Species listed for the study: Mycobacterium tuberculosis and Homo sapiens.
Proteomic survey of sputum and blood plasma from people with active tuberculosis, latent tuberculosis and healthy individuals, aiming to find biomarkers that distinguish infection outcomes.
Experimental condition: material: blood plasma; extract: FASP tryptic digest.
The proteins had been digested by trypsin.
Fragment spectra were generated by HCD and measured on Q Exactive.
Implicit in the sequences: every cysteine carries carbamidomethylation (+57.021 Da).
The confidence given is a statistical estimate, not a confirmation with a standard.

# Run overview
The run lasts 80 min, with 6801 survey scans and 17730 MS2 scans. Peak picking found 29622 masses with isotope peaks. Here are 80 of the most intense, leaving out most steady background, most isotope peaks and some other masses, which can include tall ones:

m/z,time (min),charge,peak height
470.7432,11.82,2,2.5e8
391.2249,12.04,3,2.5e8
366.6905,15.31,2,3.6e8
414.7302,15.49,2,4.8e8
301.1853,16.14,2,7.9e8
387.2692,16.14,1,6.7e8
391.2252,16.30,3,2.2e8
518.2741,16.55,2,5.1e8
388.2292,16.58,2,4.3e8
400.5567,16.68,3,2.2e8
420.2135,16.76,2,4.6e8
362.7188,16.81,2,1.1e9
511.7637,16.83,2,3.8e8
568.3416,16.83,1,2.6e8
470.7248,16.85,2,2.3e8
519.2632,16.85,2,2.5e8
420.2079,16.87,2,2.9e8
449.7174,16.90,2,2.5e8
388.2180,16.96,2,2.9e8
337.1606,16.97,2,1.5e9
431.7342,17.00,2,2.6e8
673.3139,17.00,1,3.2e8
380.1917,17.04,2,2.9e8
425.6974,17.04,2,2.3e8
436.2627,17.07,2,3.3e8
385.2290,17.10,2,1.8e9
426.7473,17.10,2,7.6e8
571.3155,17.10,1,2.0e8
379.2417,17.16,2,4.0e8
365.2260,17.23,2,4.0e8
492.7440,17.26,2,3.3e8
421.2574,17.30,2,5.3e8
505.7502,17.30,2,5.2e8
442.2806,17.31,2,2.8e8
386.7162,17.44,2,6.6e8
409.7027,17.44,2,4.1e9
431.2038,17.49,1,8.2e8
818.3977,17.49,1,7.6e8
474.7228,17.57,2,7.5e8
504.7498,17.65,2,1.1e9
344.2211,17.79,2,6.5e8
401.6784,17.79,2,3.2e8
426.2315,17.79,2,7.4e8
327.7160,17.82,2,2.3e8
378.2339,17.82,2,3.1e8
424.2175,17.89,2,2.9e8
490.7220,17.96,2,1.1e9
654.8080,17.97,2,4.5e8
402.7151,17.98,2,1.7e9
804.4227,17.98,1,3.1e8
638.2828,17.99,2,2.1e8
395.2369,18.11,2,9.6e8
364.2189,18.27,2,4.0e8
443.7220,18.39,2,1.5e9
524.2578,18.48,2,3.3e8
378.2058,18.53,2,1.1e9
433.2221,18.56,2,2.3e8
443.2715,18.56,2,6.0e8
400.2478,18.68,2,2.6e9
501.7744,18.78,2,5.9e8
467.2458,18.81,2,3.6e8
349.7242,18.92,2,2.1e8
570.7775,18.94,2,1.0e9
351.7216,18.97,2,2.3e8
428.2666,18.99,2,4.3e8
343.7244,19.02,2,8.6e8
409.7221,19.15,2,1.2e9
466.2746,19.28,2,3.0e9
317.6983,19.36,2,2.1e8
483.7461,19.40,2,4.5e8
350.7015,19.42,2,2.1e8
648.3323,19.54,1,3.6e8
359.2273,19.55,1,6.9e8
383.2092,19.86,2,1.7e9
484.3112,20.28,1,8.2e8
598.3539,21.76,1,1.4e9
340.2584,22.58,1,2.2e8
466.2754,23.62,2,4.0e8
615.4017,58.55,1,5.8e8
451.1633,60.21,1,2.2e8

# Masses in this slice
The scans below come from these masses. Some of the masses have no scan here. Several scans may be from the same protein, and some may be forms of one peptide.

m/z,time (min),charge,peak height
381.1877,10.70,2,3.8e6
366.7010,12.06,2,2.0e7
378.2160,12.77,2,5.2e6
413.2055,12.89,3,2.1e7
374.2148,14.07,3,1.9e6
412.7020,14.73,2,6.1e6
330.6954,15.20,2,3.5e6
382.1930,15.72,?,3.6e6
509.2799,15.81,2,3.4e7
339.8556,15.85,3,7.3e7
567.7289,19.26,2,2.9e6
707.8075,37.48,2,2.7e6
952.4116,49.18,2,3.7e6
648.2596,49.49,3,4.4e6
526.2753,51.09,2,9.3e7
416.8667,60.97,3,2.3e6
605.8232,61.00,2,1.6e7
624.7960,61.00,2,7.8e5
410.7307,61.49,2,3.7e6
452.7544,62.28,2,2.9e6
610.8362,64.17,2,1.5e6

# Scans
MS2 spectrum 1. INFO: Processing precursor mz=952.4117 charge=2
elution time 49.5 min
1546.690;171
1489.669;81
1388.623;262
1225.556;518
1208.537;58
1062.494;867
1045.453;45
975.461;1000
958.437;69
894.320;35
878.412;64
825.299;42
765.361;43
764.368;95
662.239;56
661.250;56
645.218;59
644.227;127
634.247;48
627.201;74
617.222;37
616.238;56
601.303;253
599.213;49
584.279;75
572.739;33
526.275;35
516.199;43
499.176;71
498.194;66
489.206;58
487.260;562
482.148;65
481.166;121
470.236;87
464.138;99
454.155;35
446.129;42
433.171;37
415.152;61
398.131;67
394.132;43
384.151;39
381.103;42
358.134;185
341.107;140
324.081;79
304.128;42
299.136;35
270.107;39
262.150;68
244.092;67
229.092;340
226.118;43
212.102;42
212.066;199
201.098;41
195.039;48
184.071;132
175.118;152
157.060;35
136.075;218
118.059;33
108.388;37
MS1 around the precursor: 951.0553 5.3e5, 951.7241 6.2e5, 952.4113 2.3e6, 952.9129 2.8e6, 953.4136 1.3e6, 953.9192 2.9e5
Identified fragments: 175.12: y1, 262.15: y2, 487.26: y4, 601.30: y5, 764.37: y6, 878.41: y7, 975.46: y8, 1062.49: y9, 1225.56: y10, 1388.62: y11, 1489.67: y12, 1546.69: y13, 229.09: b2, 358.13: b3, 415.15: b4, 516.20: b5, 470.24: y4-NH3, 584.28: y5-NH3, 958.44: y8-NH3, 1208.54: y10-NH3, 212.07: b2-NH3, 341.11: b3-NH3, 398.13: b4-NH3, 498.19: b5-H2O, 499.18: b5-NH3, 661.25: b6-H2O, 662.24: b6-NH3, 825.30: b7-NH3, 201.10: a2, 212.10: PN internal, 226.12: PQ internal, 244.09: NE internal, 299.14: SPN internal, 489.21: PNYN internal, 136.08: imm. Y
Top hit: NNEGTYYSPNYNPQSR - 99%

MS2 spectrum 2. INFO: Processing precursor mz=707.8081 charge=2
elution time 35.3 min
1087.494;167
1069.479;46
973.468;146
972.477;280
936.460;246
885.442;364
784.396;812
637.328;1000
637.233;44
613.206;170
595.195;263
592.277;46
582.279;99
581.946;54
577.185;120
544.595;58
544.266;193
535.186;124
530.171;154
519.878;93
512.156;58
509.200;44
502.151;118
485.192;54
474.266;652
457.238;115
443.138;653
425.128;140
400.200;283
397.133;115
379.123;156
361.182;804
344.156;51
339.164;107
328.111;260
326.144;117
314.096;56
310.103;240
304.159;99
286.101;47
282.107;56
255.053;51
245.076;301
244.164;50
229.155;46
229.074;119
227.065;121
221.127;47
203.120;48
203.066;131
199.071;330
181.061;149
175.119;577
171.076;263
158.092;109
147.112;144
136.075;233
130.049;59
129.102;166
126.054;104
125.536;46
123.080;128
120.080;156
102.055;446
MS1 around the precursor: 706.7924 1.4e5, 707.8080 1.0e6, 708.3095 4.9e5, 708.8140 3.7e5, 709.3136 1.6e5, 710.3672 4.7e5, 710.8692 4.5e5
Identified fragments: 175.12: y1, 304.16: y2, 361.18: y3, 474.27: y4, 637.33: y5, 784.40: y6, 885.44: y7, 972.48: y8, 1087.49: y9, 199.07: b2, 328.11: b3, 443.14: b4, 530.17: b5, 158.09: y1-NH3, 344.16: y3-NH3, 457.24: y4-NH3, 181.06: b2-H2O, 310.10: b3-H2O, 425.13: b4-H2O, 512.16: b5-H2O, 613.21: b6-H2O, 171.08: a2, 203.07: DS internal, 227.07: ED-H2O internal, 245.08: ED internal, 102.06: imm. E, 120.08: imm. F, 136.08: imm. Y
Top hit: [Gln->pyro-Glu]-QSEDSTFYLGER - 99%

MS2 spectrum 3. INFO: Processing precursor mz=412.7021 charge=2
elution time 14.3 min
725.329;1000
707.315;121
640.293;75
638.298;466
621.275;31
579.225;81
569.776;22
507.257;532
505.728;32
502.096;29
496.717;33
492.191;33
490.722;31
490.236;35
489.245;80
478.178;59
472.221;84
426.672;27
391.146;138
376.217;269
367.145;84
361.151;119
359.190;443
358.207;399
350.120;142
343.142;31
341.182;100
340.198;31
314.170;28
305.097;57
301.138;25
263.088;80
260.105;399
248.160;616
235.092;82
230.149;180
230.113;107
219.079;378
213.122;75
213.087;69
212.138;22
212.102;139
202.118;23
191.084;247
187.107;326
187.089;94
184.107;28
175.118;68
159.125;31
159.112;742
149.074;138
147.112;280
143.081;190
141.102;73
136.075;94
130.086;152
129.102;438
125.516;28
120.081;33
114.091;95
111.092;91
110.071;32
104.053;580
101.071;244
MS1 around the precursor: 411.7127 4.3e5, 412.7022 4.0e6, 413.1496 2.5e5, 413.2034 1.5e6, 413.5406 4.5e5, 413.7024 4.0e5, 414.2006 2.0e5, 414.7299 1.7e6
Identified fragments: 147.11: y1, 248.16: y2, 376.22: y3, 507.26: y4, 638.30: y5, 725.33: y6, 187.11: b2, 129.10: y1-H2O, 130.09: y1-NH3, 230.15: y2-H2O, 358.21: y3-H2O, 359.19: y3-NH3, 489.25: y4-H2O, 490.24: y4-NH3, 621.28: y5-NH3, 707.32: y6-H2O, 159.11: a2, 191.08: SM-CO internal, 202.12: QT-CO internal, 212.10: QT-H2O internal, 219.08: SM internal, 230.11: QT internal, 235.09: MM-CO internal, 260.11: MQ internal, 263.09: MM internal, 343.14: MQT-H2O internal, 350.12: SMM internal, 361.15: MQT internal, 391.15: MMQ internal, 478.18: SMMQ internal, 492.19: MMQT internal, 101.07: imm. Q, 104.05: imm. M
Top hit: VSMMQTK - 99%

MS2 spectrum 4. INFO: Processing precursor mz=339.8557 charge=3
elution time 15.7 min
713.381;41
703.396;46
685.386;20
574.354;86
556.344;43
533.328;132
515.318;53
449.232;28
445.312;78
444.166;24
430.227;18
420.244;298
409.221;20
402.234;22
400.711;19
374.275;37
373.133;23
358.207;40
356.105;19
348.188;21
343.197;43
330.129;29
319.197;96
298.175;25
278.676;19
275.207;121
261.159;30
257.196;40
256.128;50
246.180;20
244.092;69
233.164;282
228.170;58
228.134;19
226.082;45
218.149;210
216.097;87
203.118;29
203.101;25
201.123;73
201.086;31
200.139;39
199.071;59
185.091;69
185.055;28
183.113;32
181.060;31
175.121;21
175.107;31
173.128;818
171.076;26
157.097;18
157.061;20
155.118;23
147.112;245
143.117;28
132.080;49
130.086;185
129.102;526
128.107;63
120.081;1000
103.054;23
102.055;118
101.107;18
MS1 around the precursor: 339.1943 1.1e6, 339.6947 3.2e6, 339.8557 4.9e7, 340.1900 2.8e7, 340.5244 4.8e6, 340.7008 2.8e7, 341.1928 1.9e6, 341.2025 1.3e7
Identified fragments: 147.11: y1, 275.21: y2, 374.28: y3, 445.31: y4, 574.35: y5, 703.40: y6, 409.22: y7++, 201.12: b2, 129.10: y1-H2O, 130.09: y1-NH3, 257.20: y2-H2O, 556.34: y5-H2O, 278.68: y5-H2O++, 685.39: y6-H2O, 343.20: y6-H2O++, 400.71: y7-NH3++, 183.11: b2-H2O, 173.13: a2, 330.13: EEA internal, 373.13: NEE internal, 101.11: imm. K, 102.06: imm. E
Top hit: SLNEEAVKK - 99%

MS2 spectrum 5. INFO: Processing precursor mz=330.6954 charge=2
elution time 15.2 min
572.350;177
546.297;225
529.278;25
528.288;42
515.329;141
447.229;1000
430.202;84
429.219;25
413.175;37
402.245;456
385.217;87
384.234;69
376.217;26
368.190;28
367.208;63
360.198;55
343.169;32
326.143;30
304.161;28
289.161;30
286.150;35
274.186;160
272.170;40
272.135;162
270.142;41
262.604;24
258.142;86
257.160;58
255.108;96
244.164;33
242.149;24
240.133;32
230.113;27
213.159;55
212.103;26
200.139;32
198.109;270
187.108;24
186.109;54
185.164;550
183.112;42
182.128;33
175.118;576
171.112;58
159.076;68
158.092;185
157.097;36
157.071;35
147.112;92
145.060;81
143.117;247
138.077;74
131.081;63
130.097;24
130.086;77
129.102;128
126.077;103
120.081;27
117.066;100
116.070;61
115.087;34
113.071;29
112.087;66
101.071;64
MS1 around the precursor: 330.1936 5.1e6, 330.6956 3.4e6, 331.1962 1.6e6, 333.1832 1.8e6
Identified fragments: 175.12: y1, 274.19: y2, 402.25: y4, 546.30: y6, 171.11: b2, 258.14: b3, 158.09: y1-NH3, 257.16: y2-NH3, 384.23: y4-H2O, 385.22: y4-NH3, 528.29: y6-H2O, 240.13: b3-H2O, 368.19: b5-H2O, 143.12: a2, 112.09: imm. R-NH3
Top hit: LGSGAVR as its M+1 isotope - 95%

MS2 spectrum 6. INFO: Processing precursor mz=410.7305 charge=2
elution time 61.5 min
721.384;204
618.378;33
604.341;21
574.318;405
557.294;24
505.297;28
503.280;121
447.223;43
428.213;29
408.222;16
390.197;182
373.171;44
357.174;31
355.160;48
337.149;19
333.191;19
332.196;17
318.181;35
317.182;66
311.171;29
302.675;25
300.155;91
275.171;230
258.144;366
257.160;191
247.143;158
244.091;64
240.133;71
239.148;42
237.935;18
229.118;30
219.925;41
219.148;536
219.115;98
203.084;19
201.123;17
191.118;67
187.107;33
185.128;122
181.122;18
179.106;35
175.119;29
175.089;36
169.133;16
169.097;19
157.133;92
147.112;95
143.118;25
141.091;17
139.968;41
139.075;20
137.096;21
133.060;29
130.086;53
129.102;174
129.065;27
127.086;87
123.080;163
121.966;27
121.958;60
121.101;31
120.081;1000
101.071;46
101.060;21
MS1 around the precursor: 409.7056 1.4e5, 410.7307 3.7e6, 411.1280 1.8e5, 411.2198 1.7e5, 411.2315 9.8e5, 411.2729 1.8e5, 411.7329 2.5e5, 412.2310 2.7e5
Identified fragments: 147.11: y1, 275.17: y2, 390.20: y3, 503.28: y4, 574.32: y5, 721.38: y6, 247.14: b2, 318.18: b3, 129.10: y1-H2O, 130.09: y1-NH3, 257.16: y2-H2O, 258.14: y2-NH3, 373.17: y3-NH3, 557.29: y5-NH3, 219.15: a2, 157.13: AL-CO internal, 185.13: AL internal, 201.12: LD-CO internal, 229.12: LD internal, 244.09: DQ internal, 300.16: ALD internal, 332.20: FAL internal, 357.17: LDQ internal, 428.21: ALDQ internal, 447.22: FALD internal, 101.07: imm. Q, 120.08: imm. F
Top hit: VFALDQK - 99%

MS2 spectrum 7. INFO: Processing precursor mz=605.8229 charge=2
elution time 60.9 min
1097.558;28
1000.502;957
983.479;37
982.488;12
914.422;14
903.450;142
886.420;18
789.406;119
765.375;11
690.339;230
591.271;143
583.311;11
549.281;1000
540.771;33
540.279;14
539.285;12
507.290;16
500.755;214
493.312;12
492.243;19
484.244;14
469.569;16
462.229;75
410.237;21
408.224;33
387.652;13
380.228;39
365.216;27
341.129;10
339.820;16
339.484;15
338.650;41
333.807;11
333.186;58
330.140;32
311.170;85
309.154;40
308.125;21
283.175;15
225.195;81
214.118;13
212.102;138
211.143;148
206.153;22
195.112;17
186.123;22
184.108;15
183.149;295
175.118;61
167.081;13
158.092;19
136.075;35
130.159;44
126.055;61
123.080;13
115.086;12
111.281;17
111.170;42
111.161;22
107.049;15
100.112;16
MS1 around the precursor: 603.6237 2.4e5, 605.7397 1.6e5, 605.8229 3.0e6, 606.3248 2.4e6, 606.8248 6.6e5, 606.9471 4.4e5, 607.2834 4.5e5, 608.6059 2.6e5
Identified fragments: 175.12: y1, 333.19: y3, 462.23: y4, 591.27: y5, 690.34: y6, 789.41: y7, 903.45: y8, 1000.50: y9, 500.76: y9++, 1097.56: y10, 549.28: y10++, 211.14: b2, 158.09: y1-NH3, 886.42: y8-NH3, 982.49: y9-H2O, 983.48: y9-NH3, 492.24: y9-NH3++, 540.28: y10-H2O++, 540.77: y10-NH3++, 183.15: a2, 184.11: PN-CO internal, 186.12: NV-CO internal, 195.11: PP internal, 212.10: PN internal, 214.12: NV internal, 309.15: PPN internal, 311.17: PNV internal, 408.22: PPNV internal, 410.24: PNVV internal, 507.29: PPNVV internal
Top hit: LPPNVVEESAR - 99%

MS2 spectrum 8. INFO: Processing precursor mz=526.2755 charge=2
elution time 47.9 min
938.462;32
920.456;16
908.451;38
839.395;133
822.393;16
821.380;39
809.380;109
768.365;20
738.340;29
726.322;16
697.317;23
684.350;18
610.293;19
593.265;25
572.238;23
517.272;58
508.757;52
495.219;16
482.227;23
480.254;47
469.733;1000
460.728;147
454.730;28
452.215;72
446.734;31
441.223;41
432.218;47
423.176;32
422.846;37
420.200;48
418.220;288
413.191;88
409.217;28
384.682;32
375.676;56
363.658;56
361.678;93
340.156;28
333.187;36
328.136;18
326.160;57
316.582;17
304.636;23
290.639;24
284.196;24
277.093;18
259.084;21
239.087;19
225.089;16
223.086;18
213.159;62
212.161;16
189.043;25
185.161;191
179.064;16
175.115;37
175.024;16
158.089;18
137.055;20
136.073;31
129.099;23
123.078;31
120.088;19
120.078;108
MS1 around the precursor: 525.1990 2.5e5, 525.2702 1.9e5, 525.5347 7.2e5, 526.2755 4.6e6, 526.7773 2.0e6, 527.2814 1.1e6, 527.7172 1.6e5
Identified fragments: 175.12: y1, 409.22: y3, 480.25: y4, 384.68: y6++, 839.40: y7, 420.20: y7++, 938.46: y8, 469.73: y8++, 213.16: b2, 284.20: b3, 158.09: y1-NH3, 375.68: y6-H2O++, 821.38: y7-H2O, 920.46: y8-H2O, 460.73: y8-H2O++, 185.16: a2, 517.27: precursor-H2O++, 120.08: imm. F
Top hit: IVACQAFSR - 75%

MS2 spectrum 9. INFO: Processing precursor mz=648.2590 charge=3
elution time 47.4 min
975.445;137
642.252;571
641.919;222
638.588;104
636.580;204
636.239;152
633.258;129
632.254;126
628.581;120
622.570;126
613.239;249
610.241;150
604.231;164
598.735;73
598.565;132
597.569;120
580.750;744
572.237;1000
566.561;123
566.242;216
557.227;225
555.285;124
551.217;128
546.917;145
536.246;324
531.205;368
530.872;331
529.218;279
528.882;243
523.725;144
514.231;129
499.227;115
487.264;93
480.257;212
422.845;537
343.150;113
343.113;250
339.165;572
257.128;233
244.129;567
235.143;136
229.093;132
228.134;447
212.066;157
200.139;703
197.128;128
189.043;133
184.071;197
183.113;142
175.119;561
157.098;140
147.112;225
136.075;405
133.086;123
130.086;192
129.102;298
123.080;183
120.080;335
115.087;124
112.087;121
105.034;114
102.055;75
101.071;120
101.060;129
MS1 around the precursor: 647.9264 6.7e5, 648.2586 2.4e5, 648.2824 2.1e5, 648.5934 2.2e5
Identified fragments: none
Top hit: unidentified

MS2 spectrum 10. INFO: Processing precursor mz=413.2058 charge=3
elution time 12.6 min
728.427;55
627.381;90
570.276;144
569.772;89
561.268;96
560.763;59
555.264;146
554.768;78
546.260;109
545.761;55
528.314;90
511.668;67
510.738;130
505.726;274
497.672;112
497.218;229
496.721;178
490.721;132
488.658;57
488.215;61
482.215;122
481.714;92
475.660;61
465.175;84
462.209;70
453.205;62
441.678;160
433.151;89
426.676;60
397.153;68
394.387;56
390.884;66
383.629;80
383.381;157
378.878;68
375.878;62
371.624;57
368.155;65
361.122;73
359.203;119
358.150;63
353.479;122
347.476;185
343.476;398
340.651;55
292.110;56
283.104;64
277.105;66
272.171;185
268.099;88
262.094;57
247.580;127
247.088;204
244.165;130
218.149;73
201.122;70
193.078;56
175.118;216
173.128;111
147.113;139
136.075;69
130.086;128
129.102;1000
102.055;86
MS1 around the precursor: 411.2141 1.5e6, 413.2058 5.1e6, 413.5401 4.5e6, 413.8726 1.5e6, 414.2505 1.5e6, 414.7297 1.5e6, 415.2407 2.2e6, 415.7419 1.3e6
Identified fragments: 147.11: y1, 218.15: y2, 462.21: y8++, 505.73: y9++, 569.77: y10++, 510.74: b9++, 546.26: b10++, 129.10: y1-H2O, 130.09: y1-NH3, 201.12: y2-NH3, 340.65: y6-NH3++, 453.21: y8-H2O++, 496.72: y9-H2O++, 497.22: y9-NH3++, 560.76: y10-H2O++, 102.06: imm. E
Top hit: VKSPELQAEAK with a calcium ion in place of two protons (+37.947 Da) (unlocalised) - 90%

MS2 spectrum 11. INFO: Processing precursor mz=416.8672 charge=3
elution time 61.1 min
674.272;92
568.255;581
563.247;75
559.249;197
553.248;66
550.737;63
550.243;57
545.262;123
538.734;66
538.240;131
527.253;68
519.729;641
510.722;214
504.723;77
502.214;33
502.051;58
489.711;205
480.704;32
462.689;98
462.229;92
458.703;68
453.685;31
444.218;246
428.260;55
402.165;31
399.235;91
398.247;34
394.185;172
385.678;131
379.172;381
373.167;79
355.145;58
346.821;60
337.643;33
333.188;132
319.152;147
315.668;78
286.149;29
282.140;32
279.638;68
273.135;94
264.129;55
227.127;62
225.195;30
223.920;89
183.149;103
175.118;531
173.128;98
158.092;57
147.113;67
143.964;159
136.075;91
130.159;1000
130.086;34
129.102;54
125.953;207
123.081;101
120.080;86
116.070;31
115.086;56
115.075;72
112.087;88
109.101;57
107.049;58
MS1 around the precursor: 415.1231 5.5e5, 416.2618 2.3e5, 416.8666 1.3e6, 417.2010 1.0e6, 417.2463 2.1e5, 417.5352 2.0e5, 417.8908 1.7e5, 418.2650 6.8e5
Compared with scan 7, the neutral mass is about 37.95 Da heavier. Recurring here: scan 7's y1, y3 and y4. Moved by the same mass, divided by the ion's charge: that scan's y9++ to 519.73, y10++ to 568.26.
Identified fragments: 175.12: y1, 333.19: y3, 462.23: y4, 519.73: y9++, 346.82: y9+++, 568.26: y10++, 379.17: y10+++, 158.09: y1-NH3, 444.22: y4-H2O, 462.69: y8-NH3++, 510.72: y9-H2O++, 559.25: y10-H2O++, 183.15: a2, 112.09: imm. R-NH3
Top hit: LPPNVVEESAR plus a calcium ion in place of two protons (+37.947 Da), site not determined - 90%

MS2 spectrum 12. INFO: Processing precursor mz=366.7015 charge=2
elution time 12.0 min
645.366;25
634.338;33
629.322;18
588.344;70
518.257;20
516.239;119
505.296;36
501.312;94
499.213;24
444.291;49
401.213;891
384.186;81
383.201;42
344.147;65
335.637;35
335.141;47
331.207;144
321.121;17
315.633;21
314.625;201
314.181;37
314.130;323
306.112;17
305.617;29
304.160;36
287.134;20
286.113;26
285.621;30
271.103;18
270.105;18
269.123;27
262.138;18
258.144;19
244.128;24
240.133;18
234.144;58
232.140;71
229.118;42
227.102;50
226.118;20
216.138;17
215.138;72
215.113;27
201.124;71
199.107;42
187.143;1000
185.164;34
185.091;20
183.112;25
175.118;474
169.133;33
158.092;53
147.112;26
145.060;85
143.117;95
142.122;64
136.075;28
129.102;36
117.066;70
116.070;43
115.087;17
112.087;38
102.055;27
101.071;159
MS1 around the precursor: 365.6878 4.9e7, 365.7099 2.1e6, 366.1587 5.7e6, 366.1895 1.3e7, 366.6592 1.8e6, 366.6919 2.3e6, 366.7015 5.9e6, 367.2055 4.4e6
Identified fragments: 175.12: y1, 232.14: y2, 331.21: y3, 444.29: y4, 501.31: y5, 588.34: y6, 645.37: y7, 145.06: b2, 158.09: y1-NH3, 215.11: y2-NH3, 314.18: y3-NH3, 271.10: b4-H2O, 384.19: b5-H2O, 117.07: a2, 240.13: SGL-H2O internal, 258.14: SGL internal, 112.09: imm. R-NH3
Top hit: SGSGLVGR - 99%

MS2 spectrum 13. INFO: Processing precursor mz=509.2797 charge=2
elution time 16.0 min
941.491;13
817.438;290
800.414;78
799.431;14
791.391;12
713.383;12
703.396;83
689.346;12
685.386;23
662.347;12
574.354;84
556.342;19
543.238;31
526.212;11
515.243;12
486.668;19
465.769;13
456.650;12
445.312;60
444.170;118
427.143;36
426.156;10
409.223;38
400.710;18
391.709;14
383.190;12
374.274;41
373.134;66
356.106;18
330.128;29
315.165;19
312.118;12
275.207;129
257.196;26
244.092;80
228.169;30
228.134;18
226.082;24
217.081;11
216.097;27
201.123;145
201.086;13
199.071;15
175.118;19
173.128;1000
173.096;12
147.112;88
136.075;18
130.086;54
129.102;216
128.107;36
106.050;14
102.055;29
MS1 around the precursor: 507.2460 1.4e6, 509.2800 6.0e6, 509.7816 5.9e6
The same neutral mass as scan 4, at another charge and at about the same time. The peaks in common include scan 4's b2, y1, y2, y3, y4, y5, y6 and y7++.
Identified fragments: 147.11: y1, 275.21: y2, 374.27: y3, 445.31: y4, 574.35: y5, 703.40: y6, 817.44: y7, 409.22: y7++, 465.77: y8++, 201.12: b2, 315.17: b3, 129.10: y1-H2O, 130.09: y1-NH3, 257.20: y2-H2O, 556.34: y5-H2O, 685.39: y6-H2O, 799.43: y7-H2O, 800.41: y7-NH3, 400.71: y7-NH3++, 173.13: a2, 201.09: EA internal, 216.10: NE-CO internal, 226.08: NE-H2O internal, 228.13: LN internal, 228.17: VK internal, 244.09: NE internal, 312.12: EEA-H2O internal, 330.13: EEA internal, 373.13: NEE internal, 444.17: NEEA internal, 102.06: imm. E
Top hit: SLNEEAVKK - 99%

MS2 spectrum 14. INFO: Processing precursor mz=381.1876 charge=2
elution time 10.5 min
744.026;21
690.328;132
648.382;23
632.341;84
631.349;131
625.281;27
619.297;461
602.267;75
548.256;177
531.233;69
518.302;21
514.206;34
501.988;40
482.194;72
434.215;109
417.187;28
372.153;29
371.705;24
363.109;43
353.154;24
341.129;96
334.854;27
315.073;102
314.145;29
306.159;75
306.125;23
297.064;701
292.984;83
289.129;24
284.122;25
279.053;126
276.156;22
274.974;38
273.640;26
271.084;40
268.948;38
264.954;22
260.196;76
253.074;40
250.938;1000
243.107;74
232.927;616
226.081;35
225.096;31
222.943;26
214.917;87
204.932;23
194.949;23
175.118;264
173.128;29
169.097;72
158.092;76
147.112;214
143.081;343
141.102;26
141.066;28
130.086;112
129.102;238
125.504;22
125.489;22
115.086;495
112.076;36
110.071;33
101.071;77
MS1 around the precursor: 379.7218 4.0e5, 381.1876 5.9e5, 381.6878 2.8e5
Identified fragments: 175.12: y1, 306.16: y2, 434.22: y3, 548.26: y4, 619.30: y5, 690.33: y6, 143.08: b2, 158.09: y1-NH3, 289.13: y2-NH3, 417.19: y3-NH3, 531.23: y4-NH3, 602.27: y5-NH3, 115.09: a2, 314.15: ANQ internal, 101.07: imm. Q
Top hit: AAANQMR - 99%

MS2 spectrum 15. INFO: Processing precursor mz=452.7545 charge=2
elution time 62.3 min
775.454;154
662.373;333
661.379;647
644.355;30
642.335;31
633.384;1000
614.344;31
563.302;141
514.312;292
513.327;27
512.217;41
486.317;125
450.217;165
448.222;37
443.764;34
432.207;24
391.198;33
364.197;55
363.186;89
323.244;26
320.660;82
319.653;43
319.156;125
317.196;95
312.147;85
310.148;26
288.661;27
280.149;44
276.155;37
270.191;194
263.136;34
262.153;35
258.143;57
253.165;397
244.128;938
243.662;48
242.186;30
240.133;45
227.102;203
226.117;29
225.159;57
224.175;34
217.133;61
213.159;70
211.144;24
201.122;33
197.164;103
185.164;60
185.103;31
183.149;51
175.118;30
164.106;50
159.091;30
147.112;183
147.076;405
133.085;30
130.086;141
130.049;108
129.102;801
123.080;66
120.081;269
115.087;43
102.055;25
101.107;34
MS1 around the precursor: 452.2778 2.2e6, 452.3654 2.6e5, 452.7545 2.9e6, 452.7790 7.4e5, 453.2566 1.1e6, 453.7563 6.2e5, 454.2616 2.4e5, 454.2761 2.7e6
Identified fragments: none
Top hit: no confident match
Several fragments fit a peptide of similar m/z: KLVLSSEK, charge 2, m/z 452.28; its peaks: 147.11: y1, 242.19: b2, 276.16: y2, 363.19: y3, 450.22: y4, 563.30: y5, 662.37: y6, 775.45: y7

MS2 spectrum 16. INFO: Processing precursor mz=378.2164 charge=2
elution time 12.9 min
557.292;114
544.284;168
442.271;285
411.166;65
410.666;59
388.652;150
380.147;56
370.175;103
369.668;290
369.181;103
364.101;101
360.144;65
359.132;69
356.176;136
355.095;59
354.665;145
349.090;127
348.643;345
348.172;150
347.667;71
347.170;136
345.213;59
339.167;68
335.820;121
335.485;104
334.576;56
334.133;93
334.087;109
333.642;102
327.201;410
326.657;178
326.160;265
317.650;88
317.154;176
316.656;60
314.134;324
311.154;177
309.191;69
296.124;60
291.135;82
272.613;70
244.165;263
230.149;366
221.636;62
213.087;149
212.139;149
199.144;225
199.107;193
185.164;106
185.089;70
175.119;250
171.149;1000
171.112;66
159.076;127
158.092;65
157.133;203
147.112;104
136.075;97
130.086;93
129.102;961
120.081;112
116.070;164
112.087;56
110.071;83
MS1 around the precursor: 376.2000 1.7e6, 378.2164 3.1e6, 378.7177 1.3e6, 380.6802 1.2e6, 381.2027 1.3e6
Identified fragments: 116.07: y1, 244.17: y2, 345.21: y3, 221.64: y4++, 557.29: y5, 199.14: b2, 327.20: y3-H2O, 171.15: a2, 296.12: DPT-H2O internal, 314.13: DPT internal
Top hit: VVDPTKP - 99%

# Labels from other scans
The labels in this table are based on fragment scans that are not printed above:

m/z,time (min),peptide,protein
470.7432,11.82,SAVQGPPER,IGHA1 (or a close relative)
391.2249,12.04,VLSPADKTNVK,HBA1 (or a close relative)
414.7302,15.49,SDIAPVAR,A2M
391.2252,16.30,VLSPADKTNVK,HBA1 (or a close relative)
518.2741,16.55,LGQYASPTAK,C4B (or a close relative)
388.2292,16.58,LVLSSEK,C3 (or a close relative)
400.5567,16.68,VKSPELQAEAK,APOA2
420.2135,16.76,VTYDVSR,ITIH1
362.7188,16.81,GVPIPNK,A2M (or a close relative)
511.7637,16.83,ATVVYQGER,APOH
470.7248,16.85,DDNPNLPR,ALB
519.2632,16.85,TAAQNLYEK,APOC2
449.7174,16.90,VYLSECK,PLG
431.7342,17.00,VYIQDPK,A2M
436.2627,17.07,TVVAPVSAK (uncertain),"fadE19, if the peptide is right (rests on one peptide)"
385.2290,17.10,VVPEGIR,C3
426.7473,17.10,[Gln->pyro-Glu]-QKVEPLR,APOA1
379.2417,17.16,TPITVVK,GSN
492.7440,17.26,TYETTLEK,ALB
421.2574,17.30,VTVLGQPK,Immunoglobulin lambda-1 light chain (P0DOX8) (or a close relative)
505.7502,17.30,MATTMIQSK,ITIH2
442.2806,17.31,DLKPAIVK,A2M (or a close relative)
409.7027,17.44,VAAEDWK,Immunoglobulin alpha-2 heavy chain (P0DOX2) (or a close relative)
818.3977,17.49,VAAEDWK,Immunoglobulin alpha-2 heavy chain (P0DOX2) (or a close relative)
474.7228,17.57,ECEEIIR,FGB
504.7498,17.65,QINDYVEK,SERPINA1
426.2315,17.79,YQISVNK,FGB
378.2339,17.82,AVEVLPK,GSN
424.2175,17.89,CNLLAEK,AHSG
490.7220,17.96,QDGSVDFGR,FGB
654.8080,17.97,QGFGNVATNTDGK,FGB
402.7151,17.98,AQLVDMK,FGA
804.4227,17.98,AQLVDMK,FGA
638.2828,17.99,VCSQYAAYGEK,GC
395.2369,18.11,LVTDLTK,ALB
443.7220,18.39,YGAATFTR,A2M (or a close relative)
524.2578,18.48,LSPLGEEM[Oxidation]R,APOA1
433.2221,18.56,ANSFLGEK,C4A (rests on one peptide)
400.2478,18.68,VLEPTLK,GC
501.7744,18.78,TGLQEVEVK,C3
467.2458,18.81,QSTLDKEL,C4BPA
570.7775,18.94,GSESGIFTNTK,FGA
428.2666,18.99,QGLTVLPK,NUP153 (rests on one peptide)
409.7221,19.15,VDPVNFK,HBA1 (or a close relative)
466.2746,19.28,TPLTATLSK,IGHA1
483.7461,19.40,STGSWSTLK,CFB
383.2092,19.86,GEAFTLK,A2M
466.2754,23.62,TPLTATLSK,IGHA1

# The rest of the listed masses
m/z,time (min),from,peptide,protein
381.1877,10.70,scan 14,AAANQMR,C4B (or a close relative)
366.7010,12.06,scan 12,SGSGLVGR,CLU
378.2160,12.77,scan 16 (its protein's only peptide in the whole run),VVDPTKP,SERPINA4 (rests on one peptide)
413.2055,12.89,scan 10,VKSPELQAEAK with a calcium ion in place of two protons (+37.947 Da) (unlocalised),APOA2
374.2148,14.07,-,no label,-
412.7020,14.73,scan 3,VSMMQTK,SERPIND1
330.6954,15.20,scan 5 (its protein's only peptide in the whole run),LGSGAVR as its M+1 isotope,Uncharacterized protein (A0A0E7YVR9) (rests on one peptide)
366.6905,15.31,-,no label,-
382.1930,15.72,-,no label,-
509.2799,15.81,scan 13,SLNEEAVKK,A2M
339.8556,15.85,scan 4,SLNEEAVKK,A2M
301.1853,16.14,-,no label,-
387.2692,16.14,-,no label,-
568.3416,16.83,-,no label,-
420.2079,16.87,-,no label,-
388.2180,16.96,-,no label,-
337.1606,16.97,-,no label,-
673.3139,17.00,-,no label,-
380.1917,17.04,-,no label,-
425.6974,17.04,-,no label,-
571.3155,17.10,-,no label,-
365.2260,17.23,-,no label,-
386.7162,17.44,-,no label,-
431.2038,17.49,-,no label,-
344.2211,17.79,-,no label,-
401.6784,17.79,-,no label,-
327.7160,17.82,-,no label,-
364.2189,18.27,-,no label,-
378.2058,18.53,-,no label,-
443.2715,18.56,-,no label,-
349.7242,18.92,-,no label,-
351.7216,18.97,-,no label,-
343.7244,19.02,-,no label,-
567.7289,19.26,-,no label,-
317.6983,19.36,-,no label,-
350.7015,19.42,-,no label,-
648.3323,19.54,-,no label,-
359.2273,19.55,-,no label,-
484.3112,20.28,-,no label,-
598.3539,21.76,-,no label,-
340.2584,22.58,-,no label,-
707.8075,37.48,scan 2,[Gln->pyro-Glu]-QSEDSTFYLGER,CP
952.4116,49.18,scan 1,NNEGTYYSPNYNPQSR,CP
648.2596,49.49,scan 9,no label,-
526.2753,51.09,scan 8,IVACQAFSR (uncertain),"HEATR4, if the peptide is right"
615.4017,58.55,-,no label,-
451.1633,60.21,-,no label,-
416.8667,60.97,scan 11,LPPNVVEESAR + a calcium ion in place of two protons (+37.947 Da) (site open),A2M
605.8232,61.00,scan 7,LPPNVVEESAR,A2M
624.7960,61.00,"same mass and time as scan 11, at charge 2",LPPNVVEESAR + a calcium ion in place of two protons (+37.947 Da) (site open),A2M
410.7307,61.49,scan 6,VFALDQK,C4B (or a close relative)
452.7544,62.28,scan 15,no label,-
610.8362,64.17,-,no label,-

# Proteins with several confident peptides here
- Scans 1 and 2: 2 peptides of Ceruloplasmin (CP, P00450). These scans cover residues 485-500 and 721-732 of its 1065 residues.
- Scans 4, 7, 11 and 13: 2 peptides of Alpha-2-macroglobulin (A2M, P01023). These scans cover residues 935-945 and 1169-1177 of its 1474 residues.
- Scans 6 and 14: 2 peptides of Complement C4-B (C4B, P0C0L5). These scans cover residues 160-166 and 1659-1665 of its 1744 residues. Each could also come from a close relative.